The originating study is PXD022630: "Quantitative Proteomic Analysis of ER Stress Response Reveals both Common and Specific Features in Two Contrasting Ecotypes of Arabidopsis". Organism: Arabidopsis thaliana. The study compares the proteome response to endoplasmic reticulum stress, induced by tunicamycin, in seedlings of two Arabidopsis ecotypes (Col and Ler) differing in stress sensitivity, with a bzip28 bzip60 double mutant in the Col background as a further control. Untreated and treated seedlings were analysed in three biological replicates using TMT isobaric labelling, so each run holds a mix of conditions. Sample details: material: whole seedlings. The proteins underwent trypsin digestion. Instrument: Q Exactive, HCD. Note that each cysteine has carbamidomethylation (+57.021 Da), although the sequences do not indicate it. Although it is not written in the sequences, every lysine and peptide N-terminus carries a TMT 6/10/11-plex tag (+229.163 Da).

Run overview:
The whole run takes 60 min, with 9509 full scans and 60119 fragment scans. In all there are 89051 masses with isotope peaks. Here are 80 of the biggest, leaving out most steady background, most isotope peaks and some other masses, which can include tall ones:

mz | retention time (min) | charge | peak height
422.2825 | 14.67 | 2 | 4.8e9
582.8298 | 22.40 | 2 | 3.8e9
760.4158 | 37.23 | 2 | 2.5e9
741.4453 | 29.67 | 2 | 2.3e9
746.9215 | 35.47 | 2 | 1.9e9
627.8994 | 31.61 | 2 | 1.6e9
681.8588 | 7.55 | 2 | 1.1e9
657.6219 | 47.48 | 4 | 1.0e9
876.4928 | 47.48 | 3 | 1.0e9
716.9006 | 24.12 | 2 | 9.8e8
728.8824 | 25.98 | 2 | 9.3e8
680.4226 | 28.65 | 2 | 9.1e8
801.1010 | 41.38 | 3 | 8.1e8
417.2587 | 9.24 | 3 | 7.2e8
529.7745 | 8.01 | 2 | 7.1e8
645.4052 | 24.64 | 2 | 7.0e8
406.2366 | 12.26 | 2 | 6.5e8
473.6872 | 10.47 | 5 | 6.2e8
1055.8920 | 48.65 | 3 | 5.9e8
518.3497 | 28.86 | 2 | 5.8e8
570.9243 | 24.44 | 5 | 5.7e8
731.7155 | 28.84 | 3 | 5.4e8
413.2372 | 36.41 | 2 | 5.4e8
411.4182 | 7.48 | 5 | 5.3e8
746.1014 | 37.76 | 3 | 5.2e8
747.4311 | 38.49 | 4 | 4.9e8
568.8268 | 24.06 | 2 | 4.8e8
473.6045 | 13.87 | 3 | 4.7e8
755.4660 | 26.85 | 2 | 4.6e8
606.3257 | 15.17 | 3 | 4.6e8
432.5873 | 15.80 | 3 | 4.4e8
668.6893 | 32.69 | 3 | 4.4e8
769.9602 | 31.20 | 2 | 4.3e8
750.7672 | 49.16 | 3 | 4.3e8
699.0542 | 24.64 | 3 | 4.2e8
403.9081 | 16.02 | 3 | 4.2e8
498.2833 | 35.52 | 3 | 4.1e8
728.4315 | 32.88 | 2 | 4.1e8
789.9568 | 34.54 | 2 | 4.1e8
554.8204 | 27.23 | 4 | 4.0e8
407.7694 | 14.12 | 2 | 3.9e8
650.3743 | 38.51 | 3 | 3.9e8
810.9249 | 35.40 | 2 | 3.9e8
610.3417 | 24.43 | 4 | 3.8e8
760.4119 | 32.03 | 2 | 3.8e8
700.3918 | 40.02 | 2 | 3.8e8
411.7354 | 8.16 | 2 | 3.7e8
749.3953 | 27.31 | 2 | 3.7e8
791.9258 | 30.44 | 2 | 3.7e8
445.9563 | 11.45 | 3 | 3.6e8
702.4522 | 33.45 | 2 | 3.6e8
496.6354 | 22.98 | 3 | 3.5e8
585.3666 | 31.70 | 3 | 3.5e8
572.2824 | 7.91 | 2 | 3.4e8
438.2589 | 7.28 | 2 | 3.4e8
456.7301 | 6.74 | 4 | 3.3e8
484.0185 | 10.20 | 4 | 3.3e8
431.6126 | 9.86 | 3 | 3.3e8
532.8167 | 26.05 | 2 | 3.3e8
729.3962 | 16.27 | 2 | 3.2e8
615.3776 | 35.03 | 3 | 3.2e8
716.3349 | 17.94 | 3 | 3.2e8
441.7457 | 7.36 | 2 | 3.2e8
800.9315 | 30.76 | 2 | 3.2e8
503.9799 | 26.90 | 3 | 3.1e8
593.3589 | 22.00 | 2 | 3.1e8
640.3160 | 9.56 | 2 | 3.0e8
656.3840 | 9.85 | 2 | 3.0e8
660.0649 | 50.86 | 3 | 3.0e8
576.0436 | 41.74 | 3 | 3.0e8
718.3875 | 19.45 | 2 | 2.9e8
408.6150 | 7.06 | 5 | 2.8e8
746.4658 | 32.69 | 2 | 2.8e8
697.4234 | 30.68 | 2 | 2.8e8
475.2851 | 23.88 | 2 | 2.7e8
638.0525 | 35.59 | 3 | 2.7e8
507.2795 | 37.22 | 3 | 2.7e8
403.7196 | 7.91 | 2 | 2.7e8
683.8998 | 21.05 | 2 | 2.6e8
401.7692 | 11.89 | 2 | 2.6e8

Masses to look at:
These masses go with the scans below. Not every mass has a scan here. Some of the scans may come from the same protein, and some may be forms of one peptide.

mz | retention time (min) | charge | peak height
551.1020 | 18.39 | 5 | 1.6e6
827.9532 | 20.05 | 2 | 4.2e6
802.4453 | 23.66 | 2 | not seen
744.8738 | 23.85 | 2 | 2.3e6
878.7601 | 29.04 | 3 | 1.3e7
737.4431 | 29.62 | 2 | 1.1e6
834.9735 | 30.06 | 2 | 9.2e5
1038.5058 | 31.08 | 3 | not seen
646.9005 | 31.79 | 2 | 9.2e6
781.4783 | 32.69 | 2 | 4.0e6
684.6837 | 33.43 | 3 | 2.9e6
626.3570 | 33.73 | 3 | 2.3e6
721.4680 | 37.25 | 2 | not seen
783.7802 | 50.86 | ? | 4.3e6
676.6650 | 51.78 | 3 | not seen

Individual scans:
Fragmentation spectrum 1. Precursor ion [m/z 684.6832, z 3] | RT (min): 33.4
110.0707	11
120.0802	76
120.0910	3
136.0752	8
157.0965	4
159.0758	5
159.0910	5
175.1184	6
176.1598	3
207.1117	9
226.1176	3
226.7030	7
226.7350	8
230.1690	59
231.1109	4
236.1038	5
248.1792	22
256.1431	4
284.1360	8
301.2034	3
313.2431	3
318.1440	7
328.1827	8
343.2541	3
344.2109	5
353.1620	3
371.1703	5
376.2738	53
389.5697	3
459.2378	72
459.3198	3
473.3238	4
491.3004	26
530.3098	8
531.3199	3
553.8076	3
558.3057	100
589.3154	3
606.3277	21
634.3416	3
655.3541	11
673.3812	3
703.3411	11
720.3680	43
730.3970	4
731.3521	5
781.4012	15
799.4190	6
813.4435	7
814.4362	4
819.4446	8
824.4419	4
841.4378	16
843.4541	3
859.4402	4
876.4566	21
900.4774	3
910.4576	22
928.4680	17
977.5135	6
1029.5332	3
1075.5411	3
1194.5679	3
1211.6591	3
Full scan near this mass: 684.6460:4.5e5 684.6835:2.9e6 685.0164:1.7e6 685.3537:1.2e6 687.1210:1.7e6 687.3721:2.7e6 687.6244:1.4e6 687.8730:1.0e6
Peptide: NDVPWSFTGVNDDK
Probability correct: 0.99
From: Small ribosomal subunit protein uS9m (RPS9M, Q8L6Z4)
Ion assignments: b3 (558.31) | immonium F (120.08) | b2 (459.24) | cleaved tag (230.17) | y1 (376.27) | y4 (720.37) | y2 (491.30) | b6-H2O (910.46) | y3 (606.33) | y6 (876.46) | b6 (928.47) | b5 (841.44) | y4-NH3 (703.34) | b4 (655.35) | internal PW (284.14) | y5 (819.44) | a3 (530.31) | a5 (813.44) | y7 (977.51) | b1 (344.21) | internal TG (159.08) | internal PWS (371.17) | immonium W (159.09) | y6-NH3 (859.44) | a5 isotope (814.44) | internal GV (157.10) | internal PW-CO (256.14) | a3 isotope (531.32) | b7 (1075.54) | a6 (900.48) | internal PWS-H2O (353.16) | y9-NH3 (1194.57)

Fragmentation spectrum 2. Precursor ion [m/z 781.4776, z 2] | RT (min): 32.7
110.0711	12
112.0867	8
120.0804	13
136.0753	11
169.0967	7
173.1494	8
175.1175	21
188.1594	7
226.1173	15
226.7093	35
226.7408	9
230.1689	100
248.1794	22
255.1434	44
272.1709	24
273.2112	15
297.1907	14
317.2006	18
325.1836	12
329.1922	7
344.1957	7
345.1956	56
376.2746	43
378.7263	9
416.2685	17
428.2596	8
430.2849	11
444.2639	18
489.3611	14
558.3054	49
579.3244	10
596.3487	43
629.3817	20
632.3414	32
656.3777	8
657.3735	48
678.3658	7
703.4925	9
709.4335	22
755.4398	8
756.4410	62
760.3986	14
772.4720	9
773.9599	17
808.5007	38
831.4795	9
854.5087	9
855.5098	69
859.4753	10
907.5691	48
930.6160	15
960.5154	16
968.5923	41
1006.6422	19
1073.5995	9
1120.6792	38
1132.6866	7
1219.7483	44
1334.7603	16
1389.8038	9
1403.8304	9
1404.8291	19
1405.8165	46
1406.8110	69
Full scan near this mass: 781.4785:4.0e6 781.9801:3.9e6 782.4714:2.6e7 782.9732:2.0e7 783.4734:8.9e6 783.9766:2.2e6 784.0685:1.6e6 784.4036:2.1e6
Peptide: SLSDAGVTLLK
Probability correct: 0.90
From: Probable pinoresinol-lariciresinol reductase 3 (PLR3, O65679)
Ion assignments: cleaved tag (230.17) | y1 (376.27) | b4 (632.34) | b1 (317.20) | b8 (960.52) | y7 (930.62) | b6 (760.40) | y2 (489.36) | b2 (430.28) | b7 (859.48) | precursor-H2O++ (772.47) | y4 (703.49) | a7 (831.48) | b9 (1073.60) | y9 (1132.69)
Another precursor seems to contribute: DVNVVVIPAGVPR (2+), giving y1 (175.12) | y2 (272.17) | y4 (428.26) | b2 (444.26) | b3 (558.31) | y6 (596.35) | b4 (657.37) | y7 (709.43) | b5 (756.44) | y8 (808.50) | b6 (855.51) | y9 (907.57) | b7 (968.59) | y10 (1006.64) | y11 (1120.68) | y12 (1219.75)

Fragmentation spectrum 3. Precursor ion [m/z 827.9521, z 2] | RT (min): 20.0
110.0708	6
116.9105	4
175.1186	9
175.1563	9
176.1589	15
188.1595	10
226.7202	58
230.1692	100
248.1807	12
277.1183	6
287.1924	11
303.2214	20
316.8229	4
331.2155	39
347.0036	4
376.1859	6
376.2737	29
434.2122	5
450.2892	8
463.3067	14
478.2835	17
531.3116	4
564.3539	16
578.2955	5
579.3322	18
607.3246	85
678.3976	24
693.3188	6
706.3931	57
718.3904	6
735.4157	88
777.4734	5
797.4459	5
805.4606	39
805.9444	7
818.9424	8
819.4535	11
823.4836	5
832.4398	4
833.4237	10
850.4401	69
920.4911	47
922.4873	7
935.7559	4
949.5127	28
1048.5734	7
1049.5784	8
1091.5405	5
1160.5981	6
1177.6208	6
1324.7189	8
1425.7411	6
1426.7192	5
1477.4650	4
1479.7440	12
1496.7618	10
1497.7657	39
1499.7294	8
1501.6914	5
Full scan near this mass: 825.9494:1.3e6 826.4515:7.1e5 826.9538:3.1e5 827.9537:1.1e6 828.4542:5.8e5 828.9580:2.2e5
Peptide: TFEVVN(deam)GNTSK
Probability correct: 0.99
From: Translocon-associated protein subunit beta (AXX17_At5g13480, A0A178UED6)
Ion assignments: cleaved tag (230.17) | y5 (735.42) | b3 (607.32) | y6 (850.44) | b4 (706.39) | b6 (920.49) | b1 (331.22) | b5 (805.46) | y1 (376.27) | y7 (949.51) | y4 (678.40) | a1 (303.22) | a3 (579.33) | b2 (478.28) | y3 (564.35) | y2 (463.31) | precursor-H2O++ isotope (819.45) | y6-NH3 (833.42) | a2 (450.29) | y8 isotope (1049.58) | precursor-H2O++ (818.94) | y8 (1048.57) | y9 (1177.62) | internal FE (277.12) | y9-NH3 (1160.60) | internal FEV (376.19) | y5-NH3 (718.39) | b8 (1091.54) | a5 (777.47) | y6-H2O (832.44)

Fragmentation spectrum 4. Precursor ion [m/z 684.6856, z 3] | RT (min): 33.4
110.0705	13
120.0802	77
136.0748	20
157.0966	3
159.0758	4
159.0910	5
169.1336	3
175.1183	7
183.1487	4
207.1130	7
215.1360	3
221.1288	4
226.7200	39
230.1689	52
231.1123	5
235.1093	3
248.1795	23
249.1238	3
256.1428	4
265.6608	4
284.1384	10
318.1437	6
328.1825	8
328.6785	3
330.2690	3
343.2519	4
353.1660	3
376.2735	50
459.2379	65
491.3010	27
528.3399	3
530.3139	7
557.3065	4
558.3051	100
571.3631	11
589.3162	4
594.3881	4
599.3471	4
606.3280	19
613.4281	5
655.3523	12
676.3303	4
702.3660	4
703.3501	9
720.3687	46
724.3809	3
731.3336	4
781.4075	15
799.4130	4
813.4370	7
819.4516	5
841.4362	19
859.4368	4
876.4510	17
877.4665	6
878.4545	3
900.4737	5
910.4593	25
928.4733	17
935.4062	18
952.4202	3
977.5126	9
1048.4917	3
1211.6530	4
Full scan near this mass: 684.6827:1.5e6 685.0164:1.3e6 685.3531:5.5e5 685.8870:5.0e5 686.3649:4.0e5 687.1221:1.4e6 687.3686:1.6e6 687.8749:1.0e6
The same precursor as scan 1 and at about the same time. The peaks in common include scan 1's b5, b6, y1, y2, y3, y4, y6 and y7.
Peptide: NDVPWSFTGVNDDK
Probability correct: 0.99
From: Small ribosomal subunit protein uS9m (RPS9M, Q8L6Z4)
Ion assignments: b3 (558.31) | immonium F (120.08) | b2 (459.24) | cleaved tag (230.17) | y1 (376.27) | y4 (720.37) | y2 (491.30) | b6-H2O (910.46) | b5 (841.44) | y3 (606.33) | y6 (876.45) | b6 (928.47) | b4 (655.35) | internal PW (284.14) | y4-NH3 (703.35) | y7 (977.51) | internal SF-CO (207.11) | a5 (813.44) | a3 (530.31) | y6 isotope (877.47) | immonium W (159.09) | internal FT-H2O (231.11) | a6 (900.47) | internal FT-CO (221.13) | y6-NH3 (859.44) | internal TG (159.08) | internal PW-CO (256.14) | y4-H2O (702.37) | internal SF (235.11) | internal GV (157.10) | internal FT (249.12)

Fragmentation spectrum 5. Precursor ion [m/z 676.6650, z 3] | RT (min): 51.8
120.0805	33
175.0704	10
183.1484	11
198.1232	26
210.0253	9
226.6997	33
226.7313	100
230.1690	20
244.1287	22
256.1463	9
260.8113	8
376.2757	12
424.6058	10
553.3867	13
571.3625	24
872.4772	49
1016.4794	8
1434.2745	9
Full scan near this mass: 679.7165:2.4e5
Peptide: no reliable match

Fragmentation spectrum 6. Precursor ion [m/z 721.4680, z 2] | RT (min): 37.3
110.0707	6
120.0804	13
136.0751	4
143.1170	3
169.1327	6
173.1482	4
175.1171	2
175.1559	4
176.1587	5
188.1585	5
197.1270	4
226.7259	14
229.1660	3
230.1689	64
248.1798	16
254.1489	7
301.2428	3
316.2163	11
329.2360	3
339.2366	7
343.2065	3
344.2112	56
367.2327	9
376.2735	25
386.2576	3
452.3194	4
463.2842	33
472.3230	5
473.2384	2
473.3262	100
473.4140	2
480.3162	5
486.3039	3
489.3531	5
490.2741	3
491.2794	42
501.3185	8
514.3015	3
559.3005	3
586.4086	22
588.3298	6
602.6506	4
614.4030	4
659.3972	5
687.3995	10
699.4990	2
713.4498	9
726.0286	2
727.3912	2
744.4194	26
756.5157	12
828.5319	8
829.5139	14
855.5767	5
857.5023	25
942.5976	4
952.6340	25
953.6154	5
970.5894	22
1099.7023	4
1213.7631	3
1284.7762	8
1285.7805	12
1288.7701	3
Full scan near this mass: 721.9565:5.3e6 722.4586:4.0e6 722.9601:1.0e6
Peptide: not identified

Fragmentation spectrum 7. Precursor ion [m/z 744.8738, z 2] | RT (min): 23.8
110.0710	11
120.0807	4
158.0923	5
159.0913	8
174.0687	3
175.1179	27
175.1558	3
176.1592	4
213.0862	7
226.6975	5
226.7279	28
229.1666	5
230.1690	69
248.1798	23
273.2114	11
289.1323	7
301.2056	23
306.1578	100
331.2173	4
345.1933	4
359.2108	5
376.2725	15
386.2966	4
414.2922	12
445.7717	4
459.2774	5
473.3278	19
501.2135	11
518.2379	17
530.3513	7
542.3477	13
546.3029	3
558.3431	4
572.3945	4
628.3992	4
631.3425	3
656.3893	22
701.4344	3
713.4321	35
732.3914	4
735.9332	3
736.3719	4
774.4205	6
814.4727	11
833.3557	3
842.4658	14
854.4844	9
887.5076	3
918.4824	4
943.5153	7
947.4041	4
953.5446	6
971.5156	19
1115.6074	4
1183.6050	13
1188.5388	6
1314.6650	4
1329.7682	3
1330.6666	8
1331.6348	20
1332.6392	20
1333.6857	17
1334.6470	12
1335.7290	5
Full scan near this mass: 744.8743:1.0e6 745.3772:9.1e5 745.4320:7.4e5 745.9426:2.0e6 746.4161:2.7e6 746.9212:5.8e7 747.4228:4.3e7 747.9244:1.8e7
Peptide: ALQNWEPDMR
Probability correct: 0.99
From: Small ribosomal subunit protein uS9m (RPS9M, Q8L6Z4)
Ion assignments: y2 (306.16) | cleaved tag (230.17) | y1 (175.12) | b1 (301.21) | b4 (656.39) | b6 (971.52) | y4 (518.24) | b5 (842.47) | b3 (542.35) | b2 (414.29) | a1 (273.21) | y4-NH3 (501.21) | a5 (814.47) | immonium W (159.09) | internal PD (213.09) | y2-NH3 (289.13) | a6 (943.52) | y9 (1188.54) | y1-NH3 (158.09) | a2 (386.30) | y7 (947.40) | a4 (628.40) | y6 (833.36)

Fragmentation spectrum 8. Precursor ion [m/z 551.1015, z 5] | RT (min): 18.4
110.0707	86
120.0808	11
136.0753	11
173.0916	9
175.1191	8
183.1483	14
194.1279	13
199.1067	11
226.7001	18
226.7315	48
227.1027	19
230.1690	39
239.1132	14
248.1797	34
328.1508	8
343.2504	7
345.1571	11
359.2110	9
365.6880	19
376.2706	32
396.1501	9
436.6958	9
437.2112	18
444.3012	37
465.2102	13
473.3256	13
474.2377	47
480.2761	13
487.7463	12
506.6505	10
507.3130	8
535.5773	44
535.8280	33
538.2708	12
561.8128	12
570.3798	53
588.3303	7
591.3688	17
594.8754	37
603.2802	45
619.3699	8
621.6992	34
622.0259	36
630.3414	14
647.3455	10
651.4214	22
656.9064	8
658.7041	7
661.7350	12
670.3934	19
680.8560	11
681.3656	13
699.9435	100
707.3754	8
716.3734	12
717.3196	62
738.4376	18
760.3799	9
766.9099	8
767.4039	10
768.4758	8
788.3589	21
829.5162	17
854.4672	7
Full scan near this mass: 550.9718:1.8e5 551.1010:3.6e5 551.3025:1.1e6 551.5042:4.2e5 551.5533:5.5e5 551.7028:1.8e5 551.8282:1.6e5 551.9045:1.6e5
Peptide: EDENATPETHPINFKPPK
Probability correct: 0.99
From: Protein pleiotropic regulatory locus 1 (PRL1, Q42384)
Ion assignments: y8++ (699.94) | immonium H (110.07) | b4 (717.32) | y3 (570.38) | b2 (474.24) | b3 (603.28) | cleaved tag (230.17) | y6++ (594.88) | y12+++ isotope (622.03) | y12+++ (621.70) | y1 (376.27) | y7++ (651.42) | b5 (788.36) | internal PE (227.10) | internal PINFK (829.52) | internal TH (239.11) | internal PETH (465.21) | y2 (473.33) | immonium F (120.08) | internal TP (199.11) | internal AT (173.09) | b1 (359.21) | internal NFK (619.37) | internal TPE (328.15) | y9++ (768.48)

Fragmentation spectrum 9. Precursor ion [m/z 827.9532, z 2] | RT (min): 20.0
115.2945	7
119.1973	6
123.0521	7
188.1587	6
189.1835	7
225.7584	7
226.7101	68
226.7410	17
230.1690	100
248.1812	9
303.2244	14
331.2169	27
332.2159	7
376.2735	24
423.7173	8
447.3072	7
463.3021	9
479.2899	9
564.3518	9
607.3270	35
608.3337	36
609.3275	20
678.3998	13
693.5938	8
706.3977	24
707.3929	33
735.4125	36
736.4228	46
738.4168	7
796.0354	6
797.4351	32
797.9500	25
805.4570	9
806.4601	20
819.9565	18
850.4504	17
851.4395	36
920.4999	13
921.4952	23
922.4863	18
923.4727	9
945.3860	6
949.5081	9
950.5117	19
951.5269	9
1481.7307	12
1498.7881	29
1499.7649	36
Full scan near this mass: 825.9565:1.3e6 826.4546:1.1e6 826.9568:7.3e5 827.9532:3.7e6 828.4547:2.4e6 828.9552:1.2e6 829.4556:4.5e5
The same precursor as scan 3 and at about the same time. Recurring here: scan 3's b6, y1, y2, y3, y4, y5, y6 and y7.
Peptide: TFEVVN(deam)GNTSK
Probability correct: 0.99
From: Translocon-associated protein subunit beta (AXX17_At5g13480, A0A178UED6)
Ion assignments: cleaved tag (230.17) | y5 (735.41) | b3 (607.33) | b1 (331.22) | y1 (376.27) | b4 (706.40) | y6 (850.45) | a1 (303.22) | y4 (678.40) | b6 (920.50) | y7 (949.51) | y2 (463.30) | y3 (564.35) | b5 (805.46) | b1 isotope (332.22)

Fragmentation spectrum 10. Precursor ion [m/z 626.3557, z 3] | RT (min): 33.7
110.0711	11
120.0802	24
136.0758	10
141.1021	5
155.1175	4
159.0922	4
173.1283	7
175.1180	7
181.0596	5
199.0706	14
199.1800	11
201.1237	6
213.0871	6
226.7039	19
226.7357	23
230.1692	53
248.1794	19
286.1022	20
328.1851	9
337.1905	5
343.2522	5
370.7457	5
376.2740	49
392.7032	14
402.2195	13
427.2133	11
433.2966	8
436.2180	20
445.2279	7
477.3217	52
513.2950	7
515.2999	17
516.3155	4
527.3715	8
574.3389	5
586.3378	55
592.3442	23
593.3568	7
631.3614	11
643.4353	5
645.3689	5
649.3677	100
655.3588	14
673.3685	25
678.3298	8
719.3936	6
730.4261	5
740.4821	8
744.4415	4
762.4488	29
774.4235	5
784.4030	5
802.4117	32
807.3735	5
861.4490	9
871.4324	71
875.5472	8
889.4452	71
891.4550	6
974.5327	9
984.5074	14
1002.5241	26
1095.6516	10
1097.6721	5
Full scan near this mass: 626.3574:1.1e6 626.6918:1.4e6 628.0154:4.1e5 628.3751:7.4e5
Peptide: GDLASESILLGDTK
Probability correct: 0.99
From: Putative aspartyl protease (Q8L9B3)
Ion assignments: y4 (649.37) | b7 (889.45) | b7-H2O (871.43) | b4 (586.34) | cleaved tag (230.17) | y2 (477.32) | y1 (376.27) | b6 (802.41) | y5 (762.45) | b8 (1002.52) | b5 (673.37) | y3 (592.34) | b3 (515.30) | b5-H2O (655.36) | b8-H2O (984.51) | b2 (402.22) | y4-H2O (631.36) | a8 (974.53) | a7 (861.45) | y3 isotope (593.36) | internal SI-CO (173.13) | internal SI (201.12) | a5 (645.37) | a6 (774.42) | b6-H2O (784.40) | y3-H2O (574.34) | y5-H2O (744.44)

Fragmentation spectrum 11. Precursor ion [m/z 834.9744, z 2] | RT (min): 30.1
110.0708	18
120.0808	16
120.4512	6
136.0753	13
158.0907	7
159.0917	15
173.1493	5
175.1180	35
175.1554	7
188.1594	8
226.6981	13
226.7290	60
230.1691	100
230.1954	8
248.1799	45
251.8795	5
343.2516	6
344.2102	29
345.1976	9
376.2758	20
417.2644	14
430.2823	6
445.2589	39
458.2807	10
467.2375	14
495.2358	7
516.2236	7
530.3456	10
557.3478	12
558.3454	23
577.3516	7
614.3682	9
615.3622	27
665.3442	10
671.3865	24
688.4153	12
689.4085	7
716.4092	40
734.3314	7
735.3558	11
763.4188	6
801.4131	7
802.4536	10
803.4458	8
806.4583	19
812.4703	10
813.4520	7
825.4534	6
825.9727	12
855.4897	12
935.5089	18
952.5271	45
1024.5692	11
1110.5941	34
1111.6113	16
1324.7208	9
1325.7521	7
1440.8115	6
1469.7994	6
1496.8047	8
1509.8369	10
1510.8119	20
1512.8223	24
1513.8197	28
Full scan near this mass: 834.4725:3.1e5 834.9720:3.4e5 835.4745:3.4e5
Peptide: NTIGTPPGGWVAIR as its M+1 isotope
Probability correct: 0.99
From: Laccase-3 (LAC3, Q56YT0) (or a close relative)
Ion assignments: cleaved tag (230.17) | y9 (952.53) | b5 (716.41) | b2 (445.26) | y1 (175.12) | y11 (1110.59) | b1 (344.21) | b4 (615.36) | b3 (558.35) | y9-NH3 (935.51) | y11 isotope (1111.61) | immonium W (159.09) | a2 (417.26) | a5 (688.42) | y8 (855.49) | precursor-NH3++ (825.97) | b9 (1024.57) | a3 (530.35) | y13 (1324.72) | y1-NH3 (158.09) | a5 isotope (689.41) | internal PPGGW (495.24) | b6 (813.45) | precursor-H2O++ (825.45)

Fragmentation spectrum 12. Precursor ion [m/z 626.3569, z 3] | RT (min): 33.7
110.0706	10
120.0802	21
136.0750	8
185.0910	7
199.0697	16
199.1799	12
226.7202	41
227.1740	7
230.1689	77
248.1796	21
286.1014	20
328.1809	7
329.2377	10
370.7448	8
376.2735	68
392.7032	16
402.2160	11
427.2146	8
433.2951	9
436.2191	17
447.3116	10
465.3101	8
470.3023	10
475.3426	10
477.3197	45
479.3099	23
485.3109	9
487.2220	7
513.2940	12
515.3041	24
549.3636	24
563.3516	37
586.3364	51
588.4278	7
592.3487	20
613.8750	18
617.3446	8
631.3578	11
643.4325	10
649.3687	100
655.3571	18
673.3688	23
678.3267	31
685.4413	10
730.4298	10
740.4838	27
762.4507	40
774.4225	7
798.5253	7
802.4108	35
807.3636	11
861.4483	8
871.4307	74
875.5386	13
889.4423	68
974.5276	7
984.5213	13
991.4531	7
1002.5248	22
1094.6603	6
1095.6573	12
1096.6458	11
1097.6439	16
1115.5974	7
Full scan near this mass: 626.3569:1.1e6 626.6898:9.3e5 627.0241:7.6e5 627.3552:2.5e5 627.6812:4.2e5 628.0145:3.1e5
Same precursor as scan 10 and at about the same time. Shared peaks include that scan's b6, b7, b8, y1, y2, y3, y4 and y5.
Peptide: GDLASESILLGDTK
Probability correct: 0.99
From: Putative aspartyl protease (Q8L9B3)
Ion assignments: y4 (649.37) | cleaved tag (230.17) | b7-H2O (871.43) | b7 (889.44) | y1 (376.27) | b4 (586.34) | y2 (477.32) | y5 (762.45) | b6 (802.41) | b3 (515.30) | b5 (673.37) | b8 (1002.52) | y3 (592.35) | b5-H2O (655.36) | y6 (875.54) | b8-H2O (984.52) | internal IL-CO (199.18) | b2 (402.22) | y4-H2O (631.36) | a7 (861.45) | internal IL (227.17) | a8 (974.53) | a6 (774.42)

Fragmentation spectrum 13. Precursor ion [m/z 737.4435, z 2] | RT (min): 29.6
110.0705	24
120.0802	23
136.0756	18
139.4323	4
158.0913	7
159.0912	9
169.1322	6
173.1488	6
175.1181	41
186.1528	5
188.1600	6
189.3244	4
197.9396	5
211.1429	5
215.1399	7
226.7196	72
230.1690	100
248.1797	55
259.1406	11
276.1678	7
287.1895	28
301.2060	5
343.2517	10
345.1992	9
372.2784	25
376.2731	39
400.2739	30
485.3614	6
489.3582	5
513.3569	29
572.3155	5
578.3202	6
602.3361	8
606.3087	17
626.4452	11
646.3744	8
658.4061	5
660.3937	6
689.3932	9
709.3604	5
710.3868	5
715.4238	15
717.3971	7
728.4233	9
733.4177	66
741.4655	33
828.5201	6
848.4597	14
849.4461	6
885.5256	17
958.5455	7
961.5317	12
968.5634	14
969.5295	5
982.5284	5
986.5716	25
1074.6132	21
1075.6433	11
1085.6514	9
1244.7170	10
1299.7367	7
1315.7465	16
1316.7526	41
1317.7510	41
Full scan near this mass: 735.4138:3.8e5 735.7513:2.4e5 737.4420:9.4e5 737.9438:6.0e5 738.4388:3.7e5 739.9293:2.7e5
Peptide: GILIDSGTVITR
Probability correct: 0.99
From: Putative aspartyl protease (Q8L9B3)
Ion assignments: cleaved tag (230.17) | y7 (733.42) | y1 (175.12) | b5 (741.47) | b2 (400.27) | b3 (513.36) | b1 (287.19) | b8 (986.57) | a2 (372.28) | y10 (1074.61) | b7 (885.53) | y7-H2O (715.42) | b8-H2O (968.56) | y8 (848.46) | y9 (961.53) | y2-NH3 (259.14) | b4 (626.45) | precursor-H2O++ (728.42) | b9 (1085.65) | y6 (646.37) | internal IT (215.14) | y1-NH3 (158.09) | b11 (1299.74) | y2 (276.17) | a3 (485.36) | b6 (828.52)

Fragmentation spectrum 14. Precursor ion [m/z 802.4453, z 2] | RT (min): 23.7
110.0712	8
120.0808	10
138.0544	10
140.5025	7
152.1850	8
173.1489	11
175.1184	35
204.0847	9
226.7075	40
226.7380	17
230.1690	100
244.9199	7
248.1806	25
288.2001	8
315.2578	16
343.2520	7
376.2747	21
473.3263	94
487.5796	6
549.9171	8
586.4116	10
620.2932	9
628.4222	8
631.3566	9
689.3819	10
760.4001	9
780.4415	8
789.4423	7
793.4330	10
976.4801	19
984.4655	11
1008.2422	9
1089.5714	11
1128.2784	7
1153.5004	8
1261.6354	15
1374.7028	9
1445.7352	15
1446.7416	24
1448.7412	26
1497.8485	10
Peptide: LSNSESEIQVLR
Probability correct: 0.99
From: Myosin-17 (XI-K, F4K5J1)
Ion assignments: cleaved tag (230.17) | y1 (175.12) | b7 (976.48) | a1 (315.26) | y11 (1261.64) | b8 (1089.57) | precursor-H2O++ (793.43) | b4 (631.36) | b5 (760.40) | y5 (628.42) | y2 (288.20) | b1 (343.25)

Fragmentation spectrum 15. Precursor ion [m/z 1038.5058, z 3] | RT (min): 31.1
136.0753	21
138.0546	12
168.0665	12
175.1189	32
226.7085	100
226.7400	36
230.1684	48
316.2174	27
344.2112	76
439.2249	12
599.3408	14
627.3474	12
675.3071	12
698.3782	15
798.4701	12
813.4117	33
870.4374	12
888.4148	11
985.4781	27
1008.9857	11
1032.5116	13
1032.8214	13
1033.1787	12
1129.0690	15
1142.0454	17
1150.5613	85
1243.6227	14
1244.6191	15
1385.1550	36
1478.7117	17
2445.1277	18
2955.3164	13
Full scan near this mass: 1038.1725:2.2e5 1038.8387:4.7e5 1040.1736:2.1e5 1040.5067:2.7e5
Peptide: NPWADGPEYITQCPIRPGQTYTYR as its M+1 isotope
Probability correct: 0.90
From: Laccase-3 (LAC3, Q56YT0)
Ion assignments: y19++ (1150.56) | b1 (344.21) | cleaved tag (230.17) | y23++ (1385.16) | b5 (813.41) | y1 (175.12) | y8 (985.48) | a1 (316.22) | immonium Y (136.08) | y19-NH3++ (1142.05) | b4 (698.38) | y21++ (1243.62) | a3 (599.34) | precursor-NH3+++ (1032.51) | b3 (627.35) | b6 (870.44) | y3 (439.22) | y7 (888.41) | y16++ (1008.99)

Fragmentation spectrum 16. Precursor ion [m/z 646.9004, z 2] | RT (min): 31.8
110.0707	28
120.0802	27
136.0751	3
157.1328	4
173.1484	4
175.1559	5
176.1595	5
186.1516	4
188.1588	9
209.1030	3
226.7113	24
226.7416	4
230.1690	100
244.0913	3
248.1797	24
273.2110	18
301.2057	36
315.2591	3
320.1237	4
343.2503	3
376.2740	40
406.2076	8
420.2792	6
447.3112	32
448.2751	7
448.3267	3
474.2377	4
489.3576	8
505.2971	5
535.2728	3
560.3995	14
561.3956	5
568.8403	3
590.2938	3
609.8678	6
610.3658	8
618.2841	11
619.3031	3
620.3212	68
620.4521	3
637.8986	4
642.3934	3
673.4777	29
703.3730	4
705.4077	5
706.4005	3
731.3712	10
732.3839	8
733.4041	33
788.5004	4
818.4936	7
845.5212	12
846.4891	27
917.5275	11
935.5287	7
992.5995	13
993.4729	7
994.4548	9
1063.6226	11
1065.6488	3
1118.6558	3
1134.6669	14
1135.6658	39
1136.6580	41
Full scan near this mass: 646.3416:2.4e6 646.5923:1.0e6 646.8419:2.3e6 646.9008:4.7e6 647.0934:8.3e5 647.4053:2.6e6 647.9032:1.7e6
Peptide: AFGDLIAK
Probability correct: 0.99
From: Small ribosomal subunit protein uS9m (RPS9M, Q8L6Z4)
Ion assignments: cleaved tag (230.17) | b4 (620.32) | y1 (376.27) | b1 (301.21) | b5 (733.40) | y2 (447.31) | y4 (673.48) | b6 (846.49) | immonium F (120.08) | a1 (273.21) | y3 (560.40) | y7 (992.60) | y6 (845.52) | b7 (917.53) | a6 (818.49) | b2 (448.28) | a2 (420.28) | y3 isotope (561.40) | a5 (705.41) | b3 (505.30) | internal FGD (320.12) | precursor-H2O++ (637.90) | y5 (788.50) | a5 isotope (706.40)

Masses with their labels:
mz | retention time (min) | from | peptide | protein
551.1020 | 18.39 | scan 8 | EDENATPETHPINFKPPK | PRL1
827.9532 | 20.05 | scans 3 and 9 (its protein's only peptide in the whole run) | TFEVVN(deam)GNTSK | Translocon-associated protein subunit beta (A0A178UED6) (rests on one peptide)
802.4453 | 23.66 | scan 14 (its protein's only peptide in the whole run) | LSNSESEIQVLR | XI-K (rests on one peptide)
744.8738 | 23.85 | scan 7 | ALQNWEPDMR | RPS9M
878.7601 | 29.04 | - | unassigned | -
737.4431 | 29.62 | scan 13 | GILIDSGTVITR | Putative aspartyl protease (Q8L9B3)
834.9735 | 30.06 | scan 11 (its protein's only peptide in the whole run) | NTIGTPPGGWVAIR as its M+1 isotope | LAC3 (or a close relative) (rests on one peptide)
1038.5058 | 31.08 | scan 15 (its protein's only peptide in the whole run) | NPWADGPEYITQCPIRPGQTYTYR as its M+1 isotope | LAC3 (rests on one peptide)
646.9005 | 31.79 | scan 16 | AFGDLIAK | RPS9M
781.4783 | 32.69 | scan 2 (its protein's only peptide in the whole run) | SLSDAGVTLLK | PLR3 (rests on one peptide)
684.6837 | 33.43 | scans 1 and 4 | NDVPWSFTGVNDDK | RPS9M
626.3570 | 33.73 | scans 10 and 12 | GDLASESILLGDTK | Putative aspartyl protease (Q8L9B3)
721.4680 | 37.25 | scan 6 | unassigned | -
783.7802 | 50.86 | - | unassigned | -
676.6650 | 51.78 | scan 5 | unassigned | -

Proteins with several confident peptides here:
- Scans 1, 4, 7 and 16: 3 peptides of Small ribosomal subunit protein uS9m (RPS9M, Q8L6Z4). These scans cover residues 53-66, 231-238 and 386-395 of its 430 residues.
- Scans 10, 12 and 13: 2 peptides of Putative aspartyl protease (Q8L9B3). These scans cover residues 231-244 and 355-366 of its 484 residues.
- Scans 11 and 15: 2 peptides of Laccase-3 (LAC3, Q56YT0). These scans cover residues 92-115 and 508-521 of its 570 residues. 1 of the peptides could also come from a close relative.